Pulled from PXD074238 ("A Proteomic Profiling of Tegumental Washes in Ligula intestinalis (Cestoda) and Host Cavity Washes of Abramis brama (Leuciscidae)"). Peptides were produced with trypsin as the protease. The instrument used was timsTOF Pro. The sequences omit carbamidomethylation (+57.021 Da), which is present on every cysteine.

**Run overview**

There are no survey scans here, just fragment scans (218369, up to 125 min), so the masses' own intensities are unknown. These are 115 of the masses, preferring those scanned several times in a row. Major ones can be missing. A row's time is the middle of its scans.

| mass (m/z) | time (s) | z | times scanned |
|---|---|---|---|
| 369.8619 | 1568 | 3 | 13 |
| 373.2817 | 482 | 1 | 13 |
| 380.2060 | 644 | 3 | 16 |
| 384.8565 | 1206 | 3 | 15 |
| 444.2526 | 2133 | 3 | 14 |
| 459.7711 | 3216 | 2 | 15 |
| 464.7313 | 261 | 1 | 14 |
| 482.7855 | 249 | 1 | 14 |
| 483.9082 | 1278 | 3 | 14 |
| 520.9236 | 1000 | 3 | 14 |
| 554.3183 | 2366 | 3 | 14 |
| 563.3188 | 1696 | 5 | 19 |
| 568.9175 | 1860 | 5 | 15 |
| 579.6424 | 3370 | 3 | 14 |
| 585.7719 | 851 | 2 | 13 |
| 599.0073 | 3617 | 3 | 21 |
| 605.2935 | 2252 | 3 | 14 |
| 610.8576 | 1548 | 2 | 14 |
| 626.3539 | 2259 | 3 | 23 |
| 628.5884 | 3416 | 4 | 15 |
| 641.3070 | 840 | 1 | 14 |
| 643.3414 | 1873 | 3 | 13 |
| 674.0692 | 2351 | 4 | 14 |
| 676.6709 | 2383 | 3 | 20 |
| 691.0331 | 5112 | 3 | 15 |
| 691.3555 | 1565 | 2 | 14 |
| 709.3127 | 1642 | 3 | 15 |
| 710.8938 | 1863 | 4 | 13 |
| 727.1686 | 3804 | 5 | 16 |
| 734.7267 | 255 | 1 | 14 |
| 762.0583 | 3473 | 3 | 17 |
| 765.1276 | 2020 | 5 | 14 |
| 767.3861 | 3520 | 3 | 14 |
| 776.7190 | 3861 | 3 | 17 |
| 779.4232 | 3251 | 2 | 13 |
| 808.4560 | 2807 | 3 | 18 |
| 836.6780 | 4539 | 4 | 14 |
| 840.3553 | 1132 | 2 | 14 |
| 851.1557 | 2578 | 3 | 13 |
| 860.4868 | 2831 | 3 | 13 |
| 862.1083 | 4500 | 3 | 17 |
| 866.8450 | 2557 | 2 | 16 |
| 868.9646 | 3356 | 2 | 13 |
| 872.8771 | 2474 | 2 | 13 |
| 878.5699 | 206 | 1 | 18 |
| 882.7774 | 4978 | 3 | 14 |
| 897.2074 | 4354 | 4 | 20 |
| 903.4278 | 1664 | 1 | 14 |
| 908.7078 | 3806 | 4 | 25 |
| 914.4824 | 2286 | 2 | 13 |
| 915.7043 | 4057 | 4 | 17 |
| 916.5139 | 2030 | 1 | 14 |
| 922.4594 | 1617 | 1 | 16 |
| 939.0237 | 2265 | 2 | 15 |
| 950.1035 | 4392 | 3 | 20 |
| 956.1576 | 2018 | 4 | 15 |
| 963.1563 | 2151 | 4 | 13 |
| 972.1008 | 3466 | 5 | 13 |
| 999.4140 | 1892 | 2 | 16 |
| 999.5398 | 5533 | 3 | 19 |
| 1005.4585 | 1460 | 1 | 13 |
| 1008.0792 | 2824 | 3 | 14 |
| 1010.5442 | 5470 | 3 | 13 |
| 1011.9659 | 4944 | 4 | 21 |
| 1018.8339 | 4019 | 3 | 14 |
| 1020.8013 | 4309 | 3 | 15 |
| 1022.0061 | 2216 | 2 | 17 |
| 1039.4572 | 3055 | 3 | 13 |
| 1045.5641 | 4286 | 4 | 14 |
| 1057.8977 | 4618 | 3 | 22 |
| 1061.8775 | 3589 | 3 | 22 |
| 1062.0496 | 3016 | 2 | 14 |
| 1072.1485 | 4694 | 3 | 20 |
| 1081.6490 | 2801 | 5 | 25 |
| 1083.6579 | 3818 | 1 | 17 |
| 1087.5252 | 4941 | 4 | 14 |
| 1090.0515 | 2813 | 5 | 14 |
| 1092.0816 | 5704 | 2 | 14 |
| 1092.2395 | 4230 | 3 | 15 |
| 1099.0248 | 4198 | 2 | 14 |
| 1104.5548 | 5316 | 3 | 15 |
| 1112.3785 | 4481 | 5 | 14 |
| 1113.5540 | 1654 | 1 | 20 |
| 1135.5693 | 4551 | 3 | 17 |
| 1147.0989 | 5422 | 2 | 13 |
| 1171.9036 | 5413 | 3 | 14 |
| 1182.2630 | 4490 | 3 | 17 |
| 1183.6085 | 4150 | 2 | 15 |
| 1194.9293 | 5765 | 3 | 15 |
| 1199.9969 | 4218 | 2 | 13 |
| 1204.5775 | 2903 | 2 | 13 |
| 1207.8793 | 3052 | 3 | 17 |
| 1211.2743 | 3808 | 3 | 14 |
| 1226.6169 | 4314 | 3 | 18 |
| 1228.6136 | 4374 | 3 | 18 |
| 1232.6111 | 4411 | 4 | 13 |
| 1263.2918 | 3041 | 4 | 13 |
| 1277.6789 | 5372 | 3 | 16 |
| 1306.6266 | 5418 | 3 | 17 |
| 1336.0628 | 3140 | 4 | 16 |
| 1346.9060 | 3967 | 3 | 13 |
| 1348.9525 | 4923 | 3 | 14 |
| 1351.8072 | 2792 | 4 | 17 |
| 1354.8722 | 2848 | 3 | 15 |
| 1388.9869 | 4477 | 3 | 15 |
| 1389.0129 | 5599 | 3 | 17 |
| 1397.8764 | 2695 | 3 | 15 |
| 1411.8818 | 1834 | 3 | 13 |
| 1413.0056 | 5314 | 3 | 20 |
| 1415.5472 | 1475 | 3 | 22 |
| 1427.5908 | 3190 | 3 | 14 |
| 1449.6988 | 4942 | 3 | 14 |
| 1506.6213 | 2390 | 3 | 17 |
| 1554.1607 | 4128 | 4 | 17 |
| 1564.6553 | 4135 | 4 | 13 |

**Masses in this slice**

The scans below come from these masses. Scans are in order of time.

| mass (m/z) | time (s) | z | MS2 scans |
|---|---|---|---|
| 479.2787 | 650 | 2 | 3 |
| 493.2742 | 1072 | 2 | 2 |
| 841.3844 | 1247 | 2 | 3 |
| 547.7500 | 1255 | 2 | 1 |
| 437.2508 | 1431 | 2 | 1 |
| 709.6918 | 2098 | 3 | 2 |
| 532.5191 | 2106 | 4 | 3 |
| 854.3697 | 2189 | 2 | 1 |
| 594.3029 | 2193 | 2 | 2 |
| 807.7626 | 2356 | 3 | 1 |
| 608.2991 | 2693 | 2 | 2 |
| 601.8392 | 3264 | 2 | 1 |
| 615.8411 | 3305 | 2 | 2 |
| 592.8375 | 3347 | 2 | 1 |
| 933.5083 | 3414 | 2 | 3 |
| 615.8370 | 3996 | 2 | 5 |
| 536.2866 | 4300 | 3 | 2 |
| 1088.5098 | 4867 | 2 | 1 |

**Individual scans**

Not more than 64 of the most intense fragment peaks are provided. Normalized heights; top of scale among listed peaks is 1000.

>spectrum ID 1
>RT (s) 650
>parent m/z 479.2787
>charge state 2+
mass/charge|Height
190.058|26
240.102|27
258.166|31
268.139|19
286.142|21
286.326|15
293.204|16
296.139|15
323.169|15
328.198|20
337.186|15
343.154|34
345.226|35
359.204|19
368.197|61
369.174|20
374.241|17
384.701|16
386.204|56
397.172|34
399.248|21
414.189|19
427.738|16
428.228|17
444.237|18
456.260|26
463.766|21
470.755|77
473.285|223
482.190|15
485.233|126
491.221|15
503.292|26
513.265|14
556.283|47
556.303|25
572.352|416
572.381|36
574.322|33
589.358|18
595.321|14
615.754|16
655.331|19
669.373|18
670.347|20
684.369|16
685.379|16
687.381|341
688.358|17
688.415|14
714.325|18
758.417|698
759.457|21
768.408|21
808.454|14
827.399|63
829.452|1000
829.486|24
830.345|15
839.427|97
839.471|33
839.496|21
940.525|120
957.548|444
Shortlist:
  KAADVQAVR 0.99
Interpreted peaks:
y8: 829.452
y7: 758.417
precursor: 957.548
y5: 572.352
y6: 687.381
y4: 473.285
b4-H2O: 368.197
b4: 386.204
y3: 345.226
y4-NH3: 456.260
internal-ADV: 286.142
y6-NH3: 670.347
b4-NH3: 369.174
y3-NH3: 328.198
y6-H2O: 669.373
b7: 684.369
b6-H2O: 595.321

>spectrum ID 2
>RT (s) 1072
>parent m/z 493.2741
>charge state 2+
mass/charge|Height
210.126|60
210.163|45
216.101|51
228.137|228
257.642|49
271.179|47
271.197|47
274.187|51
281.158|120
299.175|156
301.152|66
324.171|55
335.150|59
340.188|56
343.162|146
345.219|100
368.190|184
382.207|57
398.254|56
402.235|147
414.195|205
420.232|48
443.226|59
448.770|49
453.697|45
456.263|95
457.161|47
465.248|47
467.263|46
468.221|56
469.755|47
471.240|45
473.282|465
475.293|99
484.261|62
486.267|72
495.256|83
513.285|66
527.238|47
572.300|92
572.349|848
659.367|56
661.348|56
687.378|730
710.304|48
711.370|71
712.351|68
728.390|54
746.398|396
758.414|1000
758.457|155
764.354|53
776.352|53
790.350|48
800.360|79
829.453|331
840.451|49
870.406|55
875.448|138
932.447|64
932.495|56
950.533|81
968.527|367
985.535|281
Against scan 1, the neutral mass is about 27.99 Da heavier. Recurring here: that scan's y3, y4, y5, y6, y7 and y8. Shifted by that mass: that scan's b4 to 414.195, b7 to 712.351.
Shortlist:
  K[+27.9949]AADVQAVR 0.70
  [+27.9949]-KAADVQAVR 0.20
Interpreted peaks (best match):
y7: 758.414
y5: 572.349
y6: 687.378
y4: 473.282
y8: 829.453
precursor: 985.535
b2: 228.137
b4: 414.195
b3: 299.175
internal-DVQ: 343.162
b3-H2O: 281.158
y3: 345.219
y4-NH3: 456.263
b5-H2O: 495.256
b7: 712.351
precursor-H2O++: 484.261
b2-H2O: 210.126
y2: 274.187
a3: 271.179

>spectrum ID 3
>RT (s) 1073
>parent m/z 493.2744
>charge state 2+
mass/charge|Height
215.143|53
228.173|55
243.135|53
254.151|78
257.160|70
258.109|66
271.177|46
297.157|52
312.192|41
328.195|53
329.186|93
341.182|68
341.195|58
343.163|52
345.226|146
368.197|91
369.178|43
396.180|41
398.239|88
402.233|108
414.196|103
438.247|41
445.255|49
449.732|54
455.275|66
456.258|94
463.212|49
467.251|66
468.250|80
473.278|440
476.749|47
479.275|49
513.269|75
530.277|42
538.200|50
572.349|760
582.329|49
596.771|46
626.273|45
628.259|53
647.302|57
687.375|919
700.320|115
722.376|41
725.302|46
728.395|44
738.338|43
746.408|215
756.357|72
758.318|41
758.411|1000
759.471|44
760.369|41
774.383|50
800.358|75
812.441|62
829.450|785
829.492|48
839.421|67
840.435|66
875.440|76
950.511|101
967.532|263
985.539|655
Against scan 1, the neutral mass is about 27.99 Da heavier. Recurring here: scan 1's y3, y4, y5, y6, y7 and y8. Shifted by that mass: scan 1's b4 to 414.196.
Shortlist:
  [+27.9949]-KAADVQAVR 0.60
  K[+27.9949]AADVQAVR 0.25
Interpreted peaks (best match):
y7: 758.411
y6: 687.375
y8: 829.450
y5: 572.349
precursor: 985.539
y4: 473.278
y3: 345.226
b4: 414.196
y4-NH3: 456.258
internal-VQAV: 398.239
b5: 513.269
y2-NH3: 257.160
internal-AAD: 258.109
y3-NH3: 328.195
a3: 271.177

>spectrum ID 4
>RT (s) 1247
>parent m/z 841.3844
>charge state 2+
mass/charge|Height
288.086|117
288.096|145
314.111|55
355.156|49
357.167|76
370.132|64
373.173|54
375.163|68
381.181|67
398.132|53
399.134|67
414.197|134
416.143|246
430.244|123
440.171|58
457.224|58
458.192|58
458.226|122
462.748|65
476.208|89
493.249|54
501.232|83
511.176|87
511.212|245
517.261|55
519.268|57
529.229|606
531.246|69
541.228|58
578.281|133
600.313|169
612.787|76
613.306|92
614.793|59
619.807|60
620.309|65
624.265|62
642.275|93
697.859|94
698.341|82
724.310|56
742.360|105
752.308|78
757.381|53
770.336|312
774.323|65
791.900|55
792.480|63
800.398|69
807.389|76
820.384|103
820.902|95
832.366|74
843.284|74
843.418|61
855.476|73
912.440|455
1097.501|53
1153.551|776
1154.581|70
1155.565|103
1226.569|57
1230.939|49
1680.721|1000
Shortlist:
  DGDIGSPGAP[+15.9949]GPAGP[+15.9949]AGEK 0.30
Interpreted peaks:
y10: 912.440
b9: 770.336
b3: 288.086
y8: 742.360
y16++: 697.859
b7: 642.275
b9-H2O: 752.308
y14++: 612.787
precursor-H2O++: 832.366
b7-H2O: 624.265
b5-H2O: 440.171
b5: 458.192
y5: 517.261
internal-DIGS: 373.173

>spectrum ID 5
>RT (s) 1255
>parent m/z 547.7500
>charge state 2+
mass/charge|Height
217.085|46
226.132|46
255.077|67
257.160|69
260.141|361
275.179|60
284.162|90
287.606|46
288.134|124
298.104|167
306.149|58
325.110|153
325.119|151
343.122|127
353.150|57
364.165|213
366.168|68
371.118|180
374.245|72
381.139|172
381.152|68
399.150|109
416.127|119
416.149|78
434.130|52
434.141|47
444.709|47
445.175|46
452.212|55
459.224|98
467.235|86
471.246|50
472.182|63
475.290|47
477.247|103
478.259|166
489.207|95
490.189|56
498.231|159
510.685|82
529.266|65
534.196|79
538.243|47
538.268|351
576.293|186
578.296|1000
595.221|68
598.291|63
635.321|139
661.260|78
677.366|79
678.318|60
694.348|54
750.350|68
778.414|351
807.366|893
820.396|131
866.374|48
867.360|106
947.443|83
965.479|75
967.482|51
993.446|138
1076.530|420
Shortlist:
  TWGDCTVQK 0.99
Interpreted peaks:
y7: 807.366
a2: 260.141
y5: 635.321
y8: 993.446
b2: 288.134
y3: 374.245
y2-H2O: 257.160
y6: 750.350
y4: 475.290

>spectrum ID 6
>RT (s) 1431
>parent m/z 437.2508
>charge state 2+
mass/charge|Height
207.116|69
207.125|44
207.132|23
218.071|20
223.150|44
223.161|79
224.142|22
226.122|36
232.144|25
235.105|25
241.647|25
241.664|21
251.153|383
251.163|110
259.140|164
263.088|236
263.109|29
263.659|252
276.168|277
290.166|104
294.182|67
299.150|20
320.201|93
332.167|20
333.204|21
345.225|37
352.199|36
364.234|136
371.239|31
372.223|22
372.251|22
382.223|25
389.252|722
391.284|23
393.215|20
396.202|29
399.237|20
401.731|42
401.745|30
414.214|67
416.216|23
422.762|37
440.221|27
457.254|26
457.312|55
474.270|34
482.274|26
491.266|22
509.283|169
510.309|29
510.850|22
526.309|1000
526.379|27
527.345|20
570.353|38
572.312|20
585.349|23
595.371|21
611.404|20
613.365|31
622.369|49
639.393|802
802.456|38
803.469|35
Shortlist:
  AYLHITR 0.95
Interpreted peaks:
y4: 526.309
y5: 639.393
y3: 389.252
internal-LH: 251.153
y2: 276.168
y4++: 263.659
y4-NH3: 509.283
y2-NH3: 259.140
internal-LHI: 364.234
y5++: 320.201
a2: 207.116
internal-YLH: 414.214
y5-NH3: 622.369
y6++: 401.731
y6: 802.456
internal-HIT: 352.199
y3-H2O: 371.239
b2: 235.105
y3-NH3: 372.223
y6-NH3++: 393.215

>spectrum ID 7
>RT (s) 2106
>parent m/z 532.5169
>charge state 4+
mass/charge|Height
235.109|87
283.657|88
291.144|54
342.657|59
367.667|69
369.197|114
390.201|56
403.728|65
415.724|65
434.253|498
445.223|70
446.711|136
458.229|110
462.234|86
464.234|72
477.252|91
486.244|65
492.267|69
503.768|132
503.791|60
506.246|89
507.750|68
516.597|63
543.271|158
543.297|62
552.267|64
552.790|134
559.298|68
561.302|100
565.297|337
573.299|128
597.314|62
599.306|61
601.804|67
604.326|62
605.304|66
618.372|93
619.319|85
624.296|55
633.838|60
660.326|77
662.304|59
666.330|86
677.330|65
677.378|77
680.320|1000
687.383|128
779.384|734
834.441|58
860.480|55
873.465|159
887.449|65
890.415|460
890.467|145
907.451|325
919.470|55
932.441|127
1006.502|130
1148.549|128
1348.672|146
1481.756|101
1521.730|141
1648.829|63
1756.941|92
Shortlist:
  ADFKVDQDTTVQVDMMKR 0.90
Interpreted peaks:
y5: 680.320
y6: 779.384
y3: 434.253
y7-NH3: 890.415
y4: 565.297
y7: 907.451
y8++: 503.768
y8: 1006.502
b5: 561.302
b4: 462.234
y7-H2O++: 445.223
b5-H2O: 543.297
y5-H2O: 662.304
y6++: 390.201

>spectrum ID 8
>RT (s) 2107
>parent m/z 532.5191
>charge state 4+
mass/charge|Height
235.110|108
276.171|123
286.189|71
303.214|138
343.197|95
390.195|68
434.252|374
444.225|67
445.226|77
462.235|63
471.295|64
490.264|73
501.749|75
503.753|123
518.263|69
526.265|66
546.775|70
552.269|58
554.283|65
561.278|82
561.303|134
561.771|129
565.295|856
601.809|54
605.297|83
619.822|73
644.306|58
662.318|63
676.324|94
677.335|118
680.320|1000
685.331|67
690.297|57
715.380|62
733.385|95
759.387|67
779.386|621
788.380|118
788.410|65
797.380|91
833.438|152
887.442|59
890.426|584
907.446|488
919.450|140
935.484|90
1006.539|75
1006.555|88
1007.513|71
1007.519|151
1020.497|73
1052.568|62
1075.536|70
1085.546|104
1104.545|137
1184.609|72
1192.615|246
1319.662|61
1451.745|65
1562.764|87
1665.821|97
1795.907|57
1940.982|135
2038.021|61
Same precursor as scan 7 and at about the same time. Shared peaks include that scan's b4, b5, y3, y4, y5, y6, y6++ and y7.
Shortlist:
  ADFKVDQDTTVQVDMMKR 0.90
Interpreted peaks:
y5: 680.320
y4: 565.295
y6: 779.386
y7-NH3: 890.426
y7: 907.446
y3: 434.252
y2: 303.214
y16: 1940.982
b5: 561.303
y8++: 503.753
internal-FK: 276.171
y14: 1665.821
internal-KVD: 343.197
b6: 676.324
b14: 1562.764
y7-H2O++: 445.226
internal-DFKV: 490.264
y2-NH3: 286.189
y6++: 390.195
b4-H2O: 444.225
y9++: 554.283
b4: 462.235
y11++: 662.318

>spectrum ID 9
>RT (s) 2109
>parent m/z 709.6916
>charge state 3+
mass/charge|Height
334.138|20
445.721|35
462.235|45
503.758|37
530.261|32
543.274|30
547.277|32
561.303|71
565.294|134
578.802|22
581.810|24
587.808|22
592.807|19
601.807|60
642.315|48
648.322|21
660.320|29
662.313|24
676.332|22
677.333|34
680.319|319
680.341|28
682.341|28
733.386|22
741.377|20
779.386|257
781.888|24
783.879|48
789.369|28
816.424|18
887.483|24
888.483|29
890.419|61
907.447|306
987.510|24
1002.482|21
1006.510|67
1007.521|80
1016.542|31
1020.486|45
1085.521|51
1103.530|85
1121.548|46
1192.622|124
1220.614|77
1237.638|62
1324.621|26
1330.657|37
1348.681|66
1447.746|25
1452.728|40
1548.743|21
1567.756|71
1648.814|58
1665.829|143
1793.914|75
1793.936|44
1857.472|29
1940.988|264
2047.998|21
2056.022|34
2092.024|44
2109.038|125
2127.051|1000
The same neutral mass as scan 8, at another charge and at about the same time. The peaks in common include that scan's b6, y4, y5, y6, y7, y8++, y11++ and y16.
Shortlist:
  ADFKVDQDTTVQVDMMKR 0.90
Interpreted peaks:
y5: 680.319
y7: 907.447
y16: 1940.988
y6: 779.386
y4: 565.294
y8 isotope: 1007.521
y15: 1793.914
b5: 561.303
y8: 1006.510
y7-NH3: 890.419
y13++: 783.879
b4: 462.235
y8++: 503.758
y7-NH3++: 445.721
y17: 2056.022
y11++: 662.313
b6: 676.332
y13-H2O: 1548.743
b3: 334.138

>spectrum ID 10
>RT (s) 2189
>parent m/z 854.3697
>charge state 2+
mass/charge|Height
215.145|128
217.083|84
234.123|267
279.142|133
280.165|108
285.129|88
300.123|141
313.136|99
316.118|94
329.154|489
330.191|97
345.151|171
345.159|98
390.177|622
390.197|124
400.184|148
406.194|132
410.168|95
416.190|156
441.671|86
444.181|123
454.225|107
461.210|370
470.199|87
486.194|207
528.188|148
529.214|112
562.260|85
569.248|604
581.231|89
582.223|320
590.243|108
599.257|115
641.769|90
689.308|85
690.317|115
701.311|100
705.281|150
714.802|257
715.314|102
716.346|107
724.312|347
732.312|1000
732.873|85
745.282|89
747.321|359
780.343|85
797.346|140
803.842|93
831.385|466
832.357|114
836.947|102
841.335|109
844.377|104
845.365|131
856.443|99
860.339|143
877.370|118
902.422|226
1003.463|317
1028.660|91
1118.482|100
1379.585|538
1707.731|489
Shortlist:
  NMKSEDTAVYYCAR 0.99
Interpreted peaks:
y5: 732.312
y4: 569.248
precursor: 1707.731
y6: 831.385
b4: 461.210
y8: 1003.463
y7: 902.422
b6: 705.281
b8-NH3: 860.339
y13++: 797.346
y3: 406.194
precursor-H2O++: 845.365
b8: 877.370
y9: 1118.482

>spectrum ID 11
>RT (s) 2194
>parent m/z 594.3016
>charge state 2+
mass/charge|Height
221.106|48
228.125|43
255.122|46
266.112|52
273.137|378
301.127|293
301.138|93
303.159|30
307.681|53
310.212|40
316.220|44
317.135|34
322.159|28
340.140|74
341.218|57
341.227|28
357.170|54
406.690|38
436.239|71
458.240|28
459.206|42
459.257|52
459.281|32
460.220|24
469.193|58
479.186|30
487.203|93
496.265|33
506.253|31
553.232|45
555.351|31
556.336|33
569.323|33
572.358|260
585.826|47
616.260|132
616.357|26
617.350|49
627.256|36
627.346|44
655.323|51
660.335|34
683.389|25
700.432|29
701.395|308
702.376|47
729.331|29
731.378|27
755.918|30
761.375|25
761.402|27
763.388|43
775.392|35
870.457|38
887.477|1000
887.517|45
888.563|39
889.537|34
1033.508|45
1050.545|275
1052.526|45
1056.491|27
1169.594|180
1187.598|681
Shortlist:
  HYWEIGVAGR 0.99
Interpreted peaks:
y8: 887.477
precursor: 1187.598
a2: 273.137
y7: 701.395
b2: 301.127
y9: 1050.545
y6: 572.358
b4: 616.260
b3: 487.203
b3-H2O: 469.193
internal-IGVA: 341.218
y9-NH3: 1033.508
a3: 459.206
y8-NH3: 870.457
b5: 729.331
y7-H2O: 683.389

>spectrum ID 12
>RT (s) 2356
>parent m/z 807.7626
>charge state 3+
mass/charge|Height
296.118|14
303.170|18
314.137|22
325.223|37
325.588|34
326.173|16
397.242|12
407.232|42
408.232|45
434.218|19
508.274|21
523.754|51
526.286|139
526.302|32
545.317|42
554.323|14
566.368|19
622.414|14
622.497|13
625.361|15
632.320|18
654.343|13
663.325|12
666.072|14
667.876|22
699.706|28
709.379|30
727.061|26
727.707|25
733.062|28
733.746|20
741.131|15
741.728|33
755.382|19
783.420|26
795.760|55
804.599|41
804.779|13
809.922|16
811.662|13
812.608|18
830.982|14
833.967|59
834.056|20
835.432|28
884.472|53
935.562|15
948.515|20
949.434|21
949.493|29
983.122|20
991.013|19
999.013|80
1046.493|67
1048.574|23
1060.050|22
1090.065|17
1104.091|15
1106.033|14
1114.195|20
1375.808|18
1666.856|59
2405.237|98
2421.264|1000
Shortlist: unassigned

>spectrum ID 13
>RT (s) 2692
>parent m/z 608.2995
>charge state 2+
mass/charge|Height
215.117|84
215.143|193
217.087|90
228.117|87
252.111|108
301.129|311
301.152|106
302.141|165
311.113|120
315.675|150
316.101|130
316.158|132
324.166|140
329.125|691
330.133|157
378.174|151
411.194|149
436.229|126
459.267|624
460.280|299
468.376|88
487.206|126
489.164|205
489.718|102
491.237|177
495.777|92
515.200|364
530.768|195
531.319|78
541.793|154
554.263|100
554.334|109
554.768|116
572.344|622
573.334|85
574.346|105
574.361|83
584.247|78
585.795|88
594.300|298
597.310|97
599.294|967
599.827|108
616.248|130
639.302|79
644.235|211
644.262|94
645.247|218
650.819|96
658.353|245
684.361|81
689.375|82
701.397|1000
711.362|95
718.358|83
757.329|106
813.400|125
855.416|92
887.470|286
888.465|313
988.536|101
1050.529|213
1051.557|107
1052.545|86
Compared with scan 11, the neutral mass is about 28.00 Da heavier. Shared peaks include scan 11's y6, y7, y8 and y9. Shifted by that mass: that scan's b2 to 329.125, b3 to 515.200, b5 to 757.329.
Shortlist:
  [+27.9949]-HYWEIGVAGR 0.85
Interpreted peaks:
y7: 701.397
precursor-H2O++: 599.294
b2: 329.125
y5: 459.267
y6: 572.344
b3: 515.200
y8 isotope: 888.465
a2: 301.129
y8: 887.470
y9: 1050.529
b4: 644.235
a4: 616.248
a3: 487.206
b2-H2O: 311.113
b5: 757.329
y2-NH3: 215.117
y7-NH3: 684.361

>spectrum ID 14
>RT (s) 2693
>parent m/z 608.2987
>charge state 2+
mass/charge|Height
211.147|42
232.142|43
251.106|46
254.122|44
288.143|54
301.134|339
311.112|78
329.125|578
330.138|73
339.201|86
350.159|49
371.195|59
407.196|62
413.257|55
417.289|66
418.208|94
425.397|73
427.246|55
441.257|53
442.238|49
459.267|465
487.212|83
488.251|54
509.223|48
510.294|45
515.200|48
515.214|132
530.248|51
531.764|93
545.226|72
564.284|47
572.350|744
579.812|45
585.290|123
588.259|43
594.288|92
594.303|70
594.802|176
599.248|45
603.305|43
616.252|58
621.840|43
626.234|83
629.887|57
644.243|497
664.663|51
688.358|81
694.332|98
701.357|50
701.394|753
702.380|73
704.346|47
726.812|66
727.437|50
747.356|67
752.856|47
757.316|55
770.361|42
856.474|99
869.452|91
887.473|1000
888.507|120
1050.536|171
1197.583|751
The same precursor as scan 13 and at about the same time. Shared peaks include that scan's b2, b3, b4, y5, y6, y7, y8 and y9.
Shortlist:
  [+27.9949]-HYWEIGVAGR 0.85
Interpreted peaks:
y8: 887.473
y7: 701.394
y6: 572.350
b2: 329.125
b4: 644.243
y5: 459.267
a2: 301.134
y9: 1050.536
y8-H2O: 869.452
b4-H2O: 626.234
a3: 487.212
b2-H2O: 311.112
a4: 616.252
y5-NH3: 442.238
b3: 515.200
y2: 232.142

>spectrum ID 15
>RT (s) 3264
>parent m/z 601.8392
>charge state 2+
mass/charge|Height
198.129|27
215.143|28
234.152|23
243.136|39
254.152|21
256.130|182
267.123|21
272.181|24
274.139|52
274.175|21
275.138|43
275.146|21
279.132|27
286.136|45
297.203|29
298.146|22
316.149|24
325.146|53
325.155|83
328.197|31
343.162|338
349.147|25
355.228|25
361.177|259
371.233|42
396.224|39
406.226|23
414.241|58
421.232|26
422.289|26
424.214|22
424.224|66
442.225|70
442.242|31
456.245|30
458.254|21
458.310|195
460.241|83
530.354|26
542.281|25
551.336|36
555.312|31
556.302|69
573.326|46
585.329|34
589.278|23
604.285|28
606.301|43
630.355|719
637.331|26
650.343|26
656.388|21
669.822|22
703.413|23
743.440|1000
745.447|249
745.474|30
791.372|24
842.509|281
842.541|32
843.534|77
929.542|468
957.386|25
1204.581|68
Shortlist:
  SSVSVIGDILGR 0.50
  SSVSVLGDILGR 0.50
Interpreted peaks (best match):
y7: 743.440
y9: 929.542
b4-H2O: 343.162
y8: 842.509
b4: 361.177
y4: 458.310
b3-H2O: 256.130
b5: 460.241
b5-H2O: 442.225
b3: 274.139
b6: 573.326
b6-H2O: 555.312
y3-NH3: 328.197

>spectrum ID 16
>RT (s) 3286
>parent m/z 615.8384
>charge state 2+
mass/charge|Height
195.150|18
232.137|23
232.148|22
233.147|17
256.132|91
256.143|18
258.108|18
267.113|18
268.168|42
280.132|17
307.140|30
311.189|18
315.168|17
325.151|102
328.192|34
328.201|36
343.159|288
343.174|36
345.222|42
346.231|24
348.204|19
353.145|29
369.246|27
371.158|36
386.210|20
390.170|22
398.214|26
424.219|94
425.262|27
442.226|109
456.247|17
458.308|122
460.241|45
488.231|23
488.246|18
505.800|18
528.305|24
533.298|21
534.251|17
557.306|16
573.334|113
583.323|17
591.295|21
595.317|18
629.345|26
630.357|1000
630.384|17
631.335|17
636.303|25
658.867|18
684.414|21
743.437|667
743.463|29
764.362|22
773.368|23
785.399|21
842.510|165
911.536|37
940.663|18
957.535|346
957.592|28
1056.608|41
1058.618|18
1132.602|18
Shortlist:
  SSVS[+27.9949]VIGDILGR 0.45
  SSVS[+27.9949]VLGDILGR 0.45
Interpreted peaks (best match):
y6: 630.357
y7: 743.437
y9: 957.535
y8: 842.510
y4: 458.308
y5: 573.334
b3-H2O: 256.132
a5: 460.241
y3: 345.222
y10: 1056.608
y3-NH3: 328.201
b4-H2O: 371.158
y2: 232.137
b8: 773.368
b5: 488.231

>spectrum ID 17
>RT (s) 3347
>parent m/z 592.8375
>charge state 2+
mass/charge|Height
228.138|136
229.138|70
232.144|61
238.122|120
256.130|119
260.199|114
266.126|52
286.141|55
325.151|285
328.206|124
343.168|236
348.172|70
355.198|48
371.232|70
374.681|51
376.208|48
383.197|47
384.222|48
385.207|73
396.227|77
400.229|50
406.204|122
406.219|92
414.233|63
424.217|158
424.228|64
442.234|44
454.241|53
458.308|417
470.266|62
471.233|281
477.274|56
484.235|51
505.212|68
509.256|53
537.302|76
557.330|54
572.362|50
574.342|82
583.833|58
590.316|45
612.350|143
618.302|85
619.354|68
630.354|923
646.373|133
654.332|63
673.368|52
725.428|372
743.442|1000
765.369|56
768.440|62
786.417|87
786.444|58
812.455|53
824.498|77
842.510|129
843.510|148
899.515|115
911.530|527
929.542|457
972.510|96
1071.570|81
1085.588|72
Shortlist:
  S[-18.0106]SVSVIGDILGR 0.25
  S[-18.0106]SVSVLGDILGR 0.25
  SS[-18.0106]VSVIGDILGR 0.25
  SSVS[-18.0106]VIGDILGR 0.10
Interpreted peaks (best match):
y7: 743.442
y6: 630.354
y9-H2O: 911.530
y9: 929.542
y4: 458.308
y7-H2O: 725.428
b4-H2O: 325.151
b4: 343.168
b5-H2O: 424.217
y6-H2O: 612.350
a3: 228.138
y8: 842.510
b3-H2O: 238.122
b3: 256.130
y8-H2O: 824.498
b6-H2O: 537.302
internal-VIGD: 385.207
a5: 414.233
y2: 232.144
precursor-H2O++: 583.833
internal-IGD: 286.141
b5: 442.234

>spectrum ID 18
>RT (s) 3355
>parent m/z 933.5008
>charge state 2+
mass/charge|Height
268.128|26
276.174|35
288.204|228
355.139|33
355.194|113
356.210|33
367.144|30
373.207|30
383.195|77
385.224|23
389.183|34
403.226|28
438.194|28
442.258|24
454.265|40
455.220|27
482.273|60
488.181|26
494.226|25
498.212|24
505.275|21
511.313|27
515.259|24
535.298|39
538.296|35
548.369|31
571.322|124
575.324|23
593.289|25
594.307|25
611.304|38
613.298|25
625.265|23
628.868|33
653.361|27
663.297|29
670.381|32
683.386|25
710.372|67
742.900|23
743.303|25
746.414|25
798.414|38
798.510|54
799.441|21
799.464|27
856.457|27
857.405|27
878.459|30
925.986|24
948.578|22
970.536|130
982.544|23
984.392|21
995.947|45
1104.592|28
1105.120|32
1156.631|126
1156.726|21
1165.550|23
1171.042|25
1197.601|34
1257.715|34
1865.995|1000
Shortlist:
  PGDIVEVSVGDKVPADIR 0.99
Interpreted peaks:
precursor: 1865.995
y2: 288.204
y9: 970.536
y11: 1156.631
y5: 571.322
a4: 355.194
b4: 383.195
b7: 710.372
y10++: 535.298
b6: 611.304
y6: 670.381
b9-H2O: 878.459
y3: 403.226
y16++: 856.457
y6-NH3: 653.361
b6-H2O: 593.289
y3-H2O: 385.224

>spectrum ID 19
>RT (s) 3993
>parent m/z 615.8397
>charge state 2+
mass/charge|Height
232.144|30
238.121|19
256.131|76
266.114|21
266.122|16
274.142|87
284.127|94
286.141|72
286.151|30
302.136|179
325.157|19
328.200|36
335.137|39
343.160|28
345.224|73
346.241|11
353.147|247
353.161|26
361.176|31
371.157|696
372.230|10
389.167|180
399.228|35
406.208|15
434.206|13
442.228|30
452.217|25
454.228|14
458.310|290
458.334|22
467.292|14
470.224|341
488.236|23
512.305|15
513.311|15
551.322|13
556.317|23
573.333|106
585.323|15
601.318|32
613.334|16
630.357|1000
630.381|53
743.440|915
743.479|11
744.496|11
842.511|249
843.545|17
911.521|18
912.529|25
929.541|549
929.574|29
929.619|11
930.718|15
Shortlist:
  [+27.9949]-SSVSVIGDILGR 0.45
  [+27.9949]-SSVSVLGDILGR 0.45
Interpreted peaks (best match):
y6: 630.357
y7: 743.440
b4-H2O: 371.157
y9: 929.541
b5-H2O: 470.224
y4: 458.310
y8: 842.511
b4: 389.167
b3: 302.136
y5: 573.333
b3-H2O: 284.127
a3: 274.142
y3: 345.224
internal-IGD: 286.141
y3-NH3: 328.200
b6: 601.318
b5: 488.236
y6-NH3: 613.334

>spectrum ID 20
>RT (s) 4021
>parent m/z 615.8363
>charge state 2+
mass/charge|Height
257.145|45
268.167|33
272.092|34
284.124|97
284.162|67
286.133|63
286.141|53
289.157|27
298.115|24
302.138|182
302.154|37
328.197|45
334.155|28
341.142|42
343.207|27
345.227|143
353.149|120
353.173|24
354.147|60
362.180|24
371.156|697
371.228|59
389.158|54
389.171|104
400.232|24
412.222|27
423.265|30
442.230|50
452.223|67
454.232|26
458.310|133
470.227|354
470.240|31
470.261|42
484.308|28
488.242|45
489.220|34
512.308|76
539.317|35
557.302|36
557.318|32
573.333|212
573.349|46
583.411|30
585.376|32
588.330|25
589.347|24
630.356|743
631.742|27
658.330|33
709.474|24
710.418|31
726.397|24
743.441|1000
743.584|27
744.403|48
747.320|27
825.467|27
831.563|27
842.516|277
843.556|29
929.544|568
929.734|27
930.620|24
Shortlist:
  [+27.9949]-SSVSVIGDILGR 0.45
  [+27.9949]-SSVSVLGDILGR 0.45
Interpreted peaks (best match):
y7: 743.441
y6: 630.356
b4-H2O: 371.156
y9: 929.544
b5-H2O: 470.227
y8: 842.516
y5: 573.333
b3: 302.138
y3: 345.227
y4: 458.310
b4: 389.171
b3-H2O: 284.124
internal-IGD: 286.141
b5: 488.242
y3-NH3: 328.197
b7: 658.330
y8-NH3: 825.467

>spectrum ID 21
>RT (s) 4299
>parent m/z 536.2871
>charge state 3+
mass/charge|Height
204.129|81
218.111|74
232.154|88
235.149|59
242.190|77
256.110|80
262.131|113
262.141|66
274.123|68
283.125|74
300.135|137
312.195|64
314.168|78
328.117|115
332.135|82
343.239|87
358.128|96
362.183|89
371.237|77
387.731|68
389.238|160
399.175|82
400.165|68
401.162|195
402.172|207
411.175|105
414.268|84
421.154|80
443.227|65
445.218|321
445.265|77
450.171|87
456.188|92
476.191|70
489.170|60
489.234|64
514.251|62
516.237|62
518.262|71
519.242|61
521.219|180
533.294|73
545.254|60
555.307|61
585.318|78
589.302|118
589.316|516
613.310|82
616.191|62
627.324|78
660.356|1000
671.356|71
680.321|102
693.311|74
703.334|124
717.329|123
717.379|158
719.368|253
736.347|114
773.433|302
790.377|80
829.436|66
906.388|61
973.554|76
Shortlist:
  AGFNMLTVLAAEE[+14.0157]VK 0.35
Interpreted peaks:
y6: 660.356
y5: 589.316
y7: 773.433
b5: 521.219
y3: 389.238
b7-H2O: 717.329
y9: 973.554

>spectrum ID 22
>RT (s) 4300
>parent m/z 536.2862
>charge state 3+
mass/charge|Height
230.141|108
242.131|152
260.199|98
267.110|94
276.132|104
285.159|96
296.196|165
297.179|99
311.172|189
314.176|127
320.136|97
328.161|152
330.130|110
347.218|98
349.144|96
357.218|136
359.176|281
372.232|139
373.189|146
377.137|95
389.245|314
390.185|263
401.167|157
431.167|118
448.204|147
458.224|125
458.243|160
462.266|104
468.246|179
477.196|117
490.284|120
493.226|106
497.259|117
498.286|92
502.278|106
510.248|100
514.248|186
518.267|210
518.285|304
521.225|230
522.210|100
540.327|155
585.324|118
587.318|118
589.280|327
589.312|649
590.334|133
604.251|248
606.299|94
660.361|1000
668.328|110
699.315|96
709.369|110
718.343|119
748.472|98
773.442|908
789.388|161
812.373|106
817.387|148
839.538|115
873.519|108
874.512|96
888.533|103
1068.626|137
Shortlist:
  AGFNMLTVLAAEE[+14.0157]VK 0.45
  AGFNMLTVLAAE[+14.0157]EVK 0.20
  AGFNMLTVLAAEEVK[+14.0157] 0.15
Interpreted peaks (best match):
y6: 660.361
y7: 773.442
y5: 589.312
y3: 389.245
y4: 518.285
internal-NML: 359.176
b4: 390.185
b5: 521.225
b8-NH3: 817.387
y10-H2O: 1068.626
a5: 493.226
b3: 276.132

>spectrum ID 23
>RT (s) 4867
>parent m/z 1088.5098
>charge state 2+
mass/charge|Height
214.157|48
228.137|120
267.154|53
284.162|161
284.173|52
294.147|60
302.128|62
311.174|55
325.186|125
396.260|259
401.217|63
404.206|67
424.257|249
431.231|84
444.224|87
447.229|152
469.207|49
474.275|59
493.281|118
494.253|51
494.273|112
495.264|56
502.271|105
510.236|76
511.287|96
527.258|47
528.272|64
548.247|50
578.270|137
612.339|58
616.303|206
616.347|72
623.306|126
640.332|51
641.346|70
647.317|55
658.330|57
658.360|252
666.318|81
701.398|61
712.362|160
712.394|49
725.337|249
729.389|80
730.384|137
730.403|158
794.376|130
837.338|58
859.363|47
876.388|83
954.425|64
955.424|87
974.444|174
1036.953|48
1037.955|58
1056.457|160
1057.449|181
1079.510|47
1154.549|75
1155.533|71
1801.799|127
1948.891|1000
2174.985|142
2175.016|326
Shortlist:
  LNPVSFAYEVTS[+27.9949]DFMHYK 0.60
  LNPVSFAYEVT[+27.9949]SDFMHYK 0.30
Interpreted peaks (best match):
y16: 1948.891
a4: 396.260
b6: 658.360
y5: 725.337
b4: 424.257
internal-PVS: 284.162
b7-NH3: 712.362
y8: 1056.457
y3: 447.229
y4: 578.270
b3: 325.186
b2: 228.137
b5-H2O: 493.281
b5: 511.287
internal-PVSF: 431.231
b7: 729.389
y9: 1155.533
a7: 701.398
internal-NPV: 311.174
b5-NH3: 494.253
internal-SFAY: 469.207
precursor-H2O++: 1079.510

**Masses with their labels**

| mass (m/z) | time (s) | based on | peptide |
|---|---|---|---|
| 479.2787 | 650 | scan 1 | KAADVQAVR |
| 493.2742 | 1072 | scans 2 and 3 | K[+27.9949]AADVQAVR (site uncertain) |
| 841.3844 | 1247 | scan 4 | DGDIGSPGAP[+15.9949]GPAGP[+15.9949]AGEK (only a guess) |
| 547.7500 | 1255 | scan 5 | TWGDCTVQK |
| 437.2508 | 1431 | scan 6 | AYLHITR |
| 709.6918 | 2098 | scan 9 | ADFKVDQDTTVQVDMMKR |
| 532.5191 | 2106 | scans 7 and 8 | ADFKVDQDTTVQVDMMKR |
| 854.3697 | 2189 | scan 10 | NMKSEDTAVYYCAR |
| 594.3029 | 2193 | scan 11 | HYWEIGVAGR |
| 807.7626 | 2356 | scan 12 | unknown |
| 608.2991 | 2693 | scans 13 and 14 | [+27.9949]-HYWEIGVAGR |
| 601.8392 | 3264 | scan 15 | SSVSVIGDILGR (I or L uncertain) |
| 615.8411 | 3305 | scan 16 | SSVS[+27.9949]VIGDILGR (I or L uncertain) |
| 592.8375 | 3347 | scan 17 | S[-18.0106]SVSVIGDILGR (site uncertain) |
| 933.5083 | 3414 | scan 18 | PGDIVEVSVGDKVPADIR |
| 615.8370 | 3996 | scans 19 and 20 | [+27.9949]-SSVSVIGDILGR (I or L uncertain) |
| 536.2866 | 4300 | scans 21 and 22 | AGFNMLTVLAAEE[+14.0157]VK (only a guess) |
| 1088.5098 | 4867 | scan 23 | LNPVSFAYEVTS[+27.9949]DFMHYK (site uncertain) |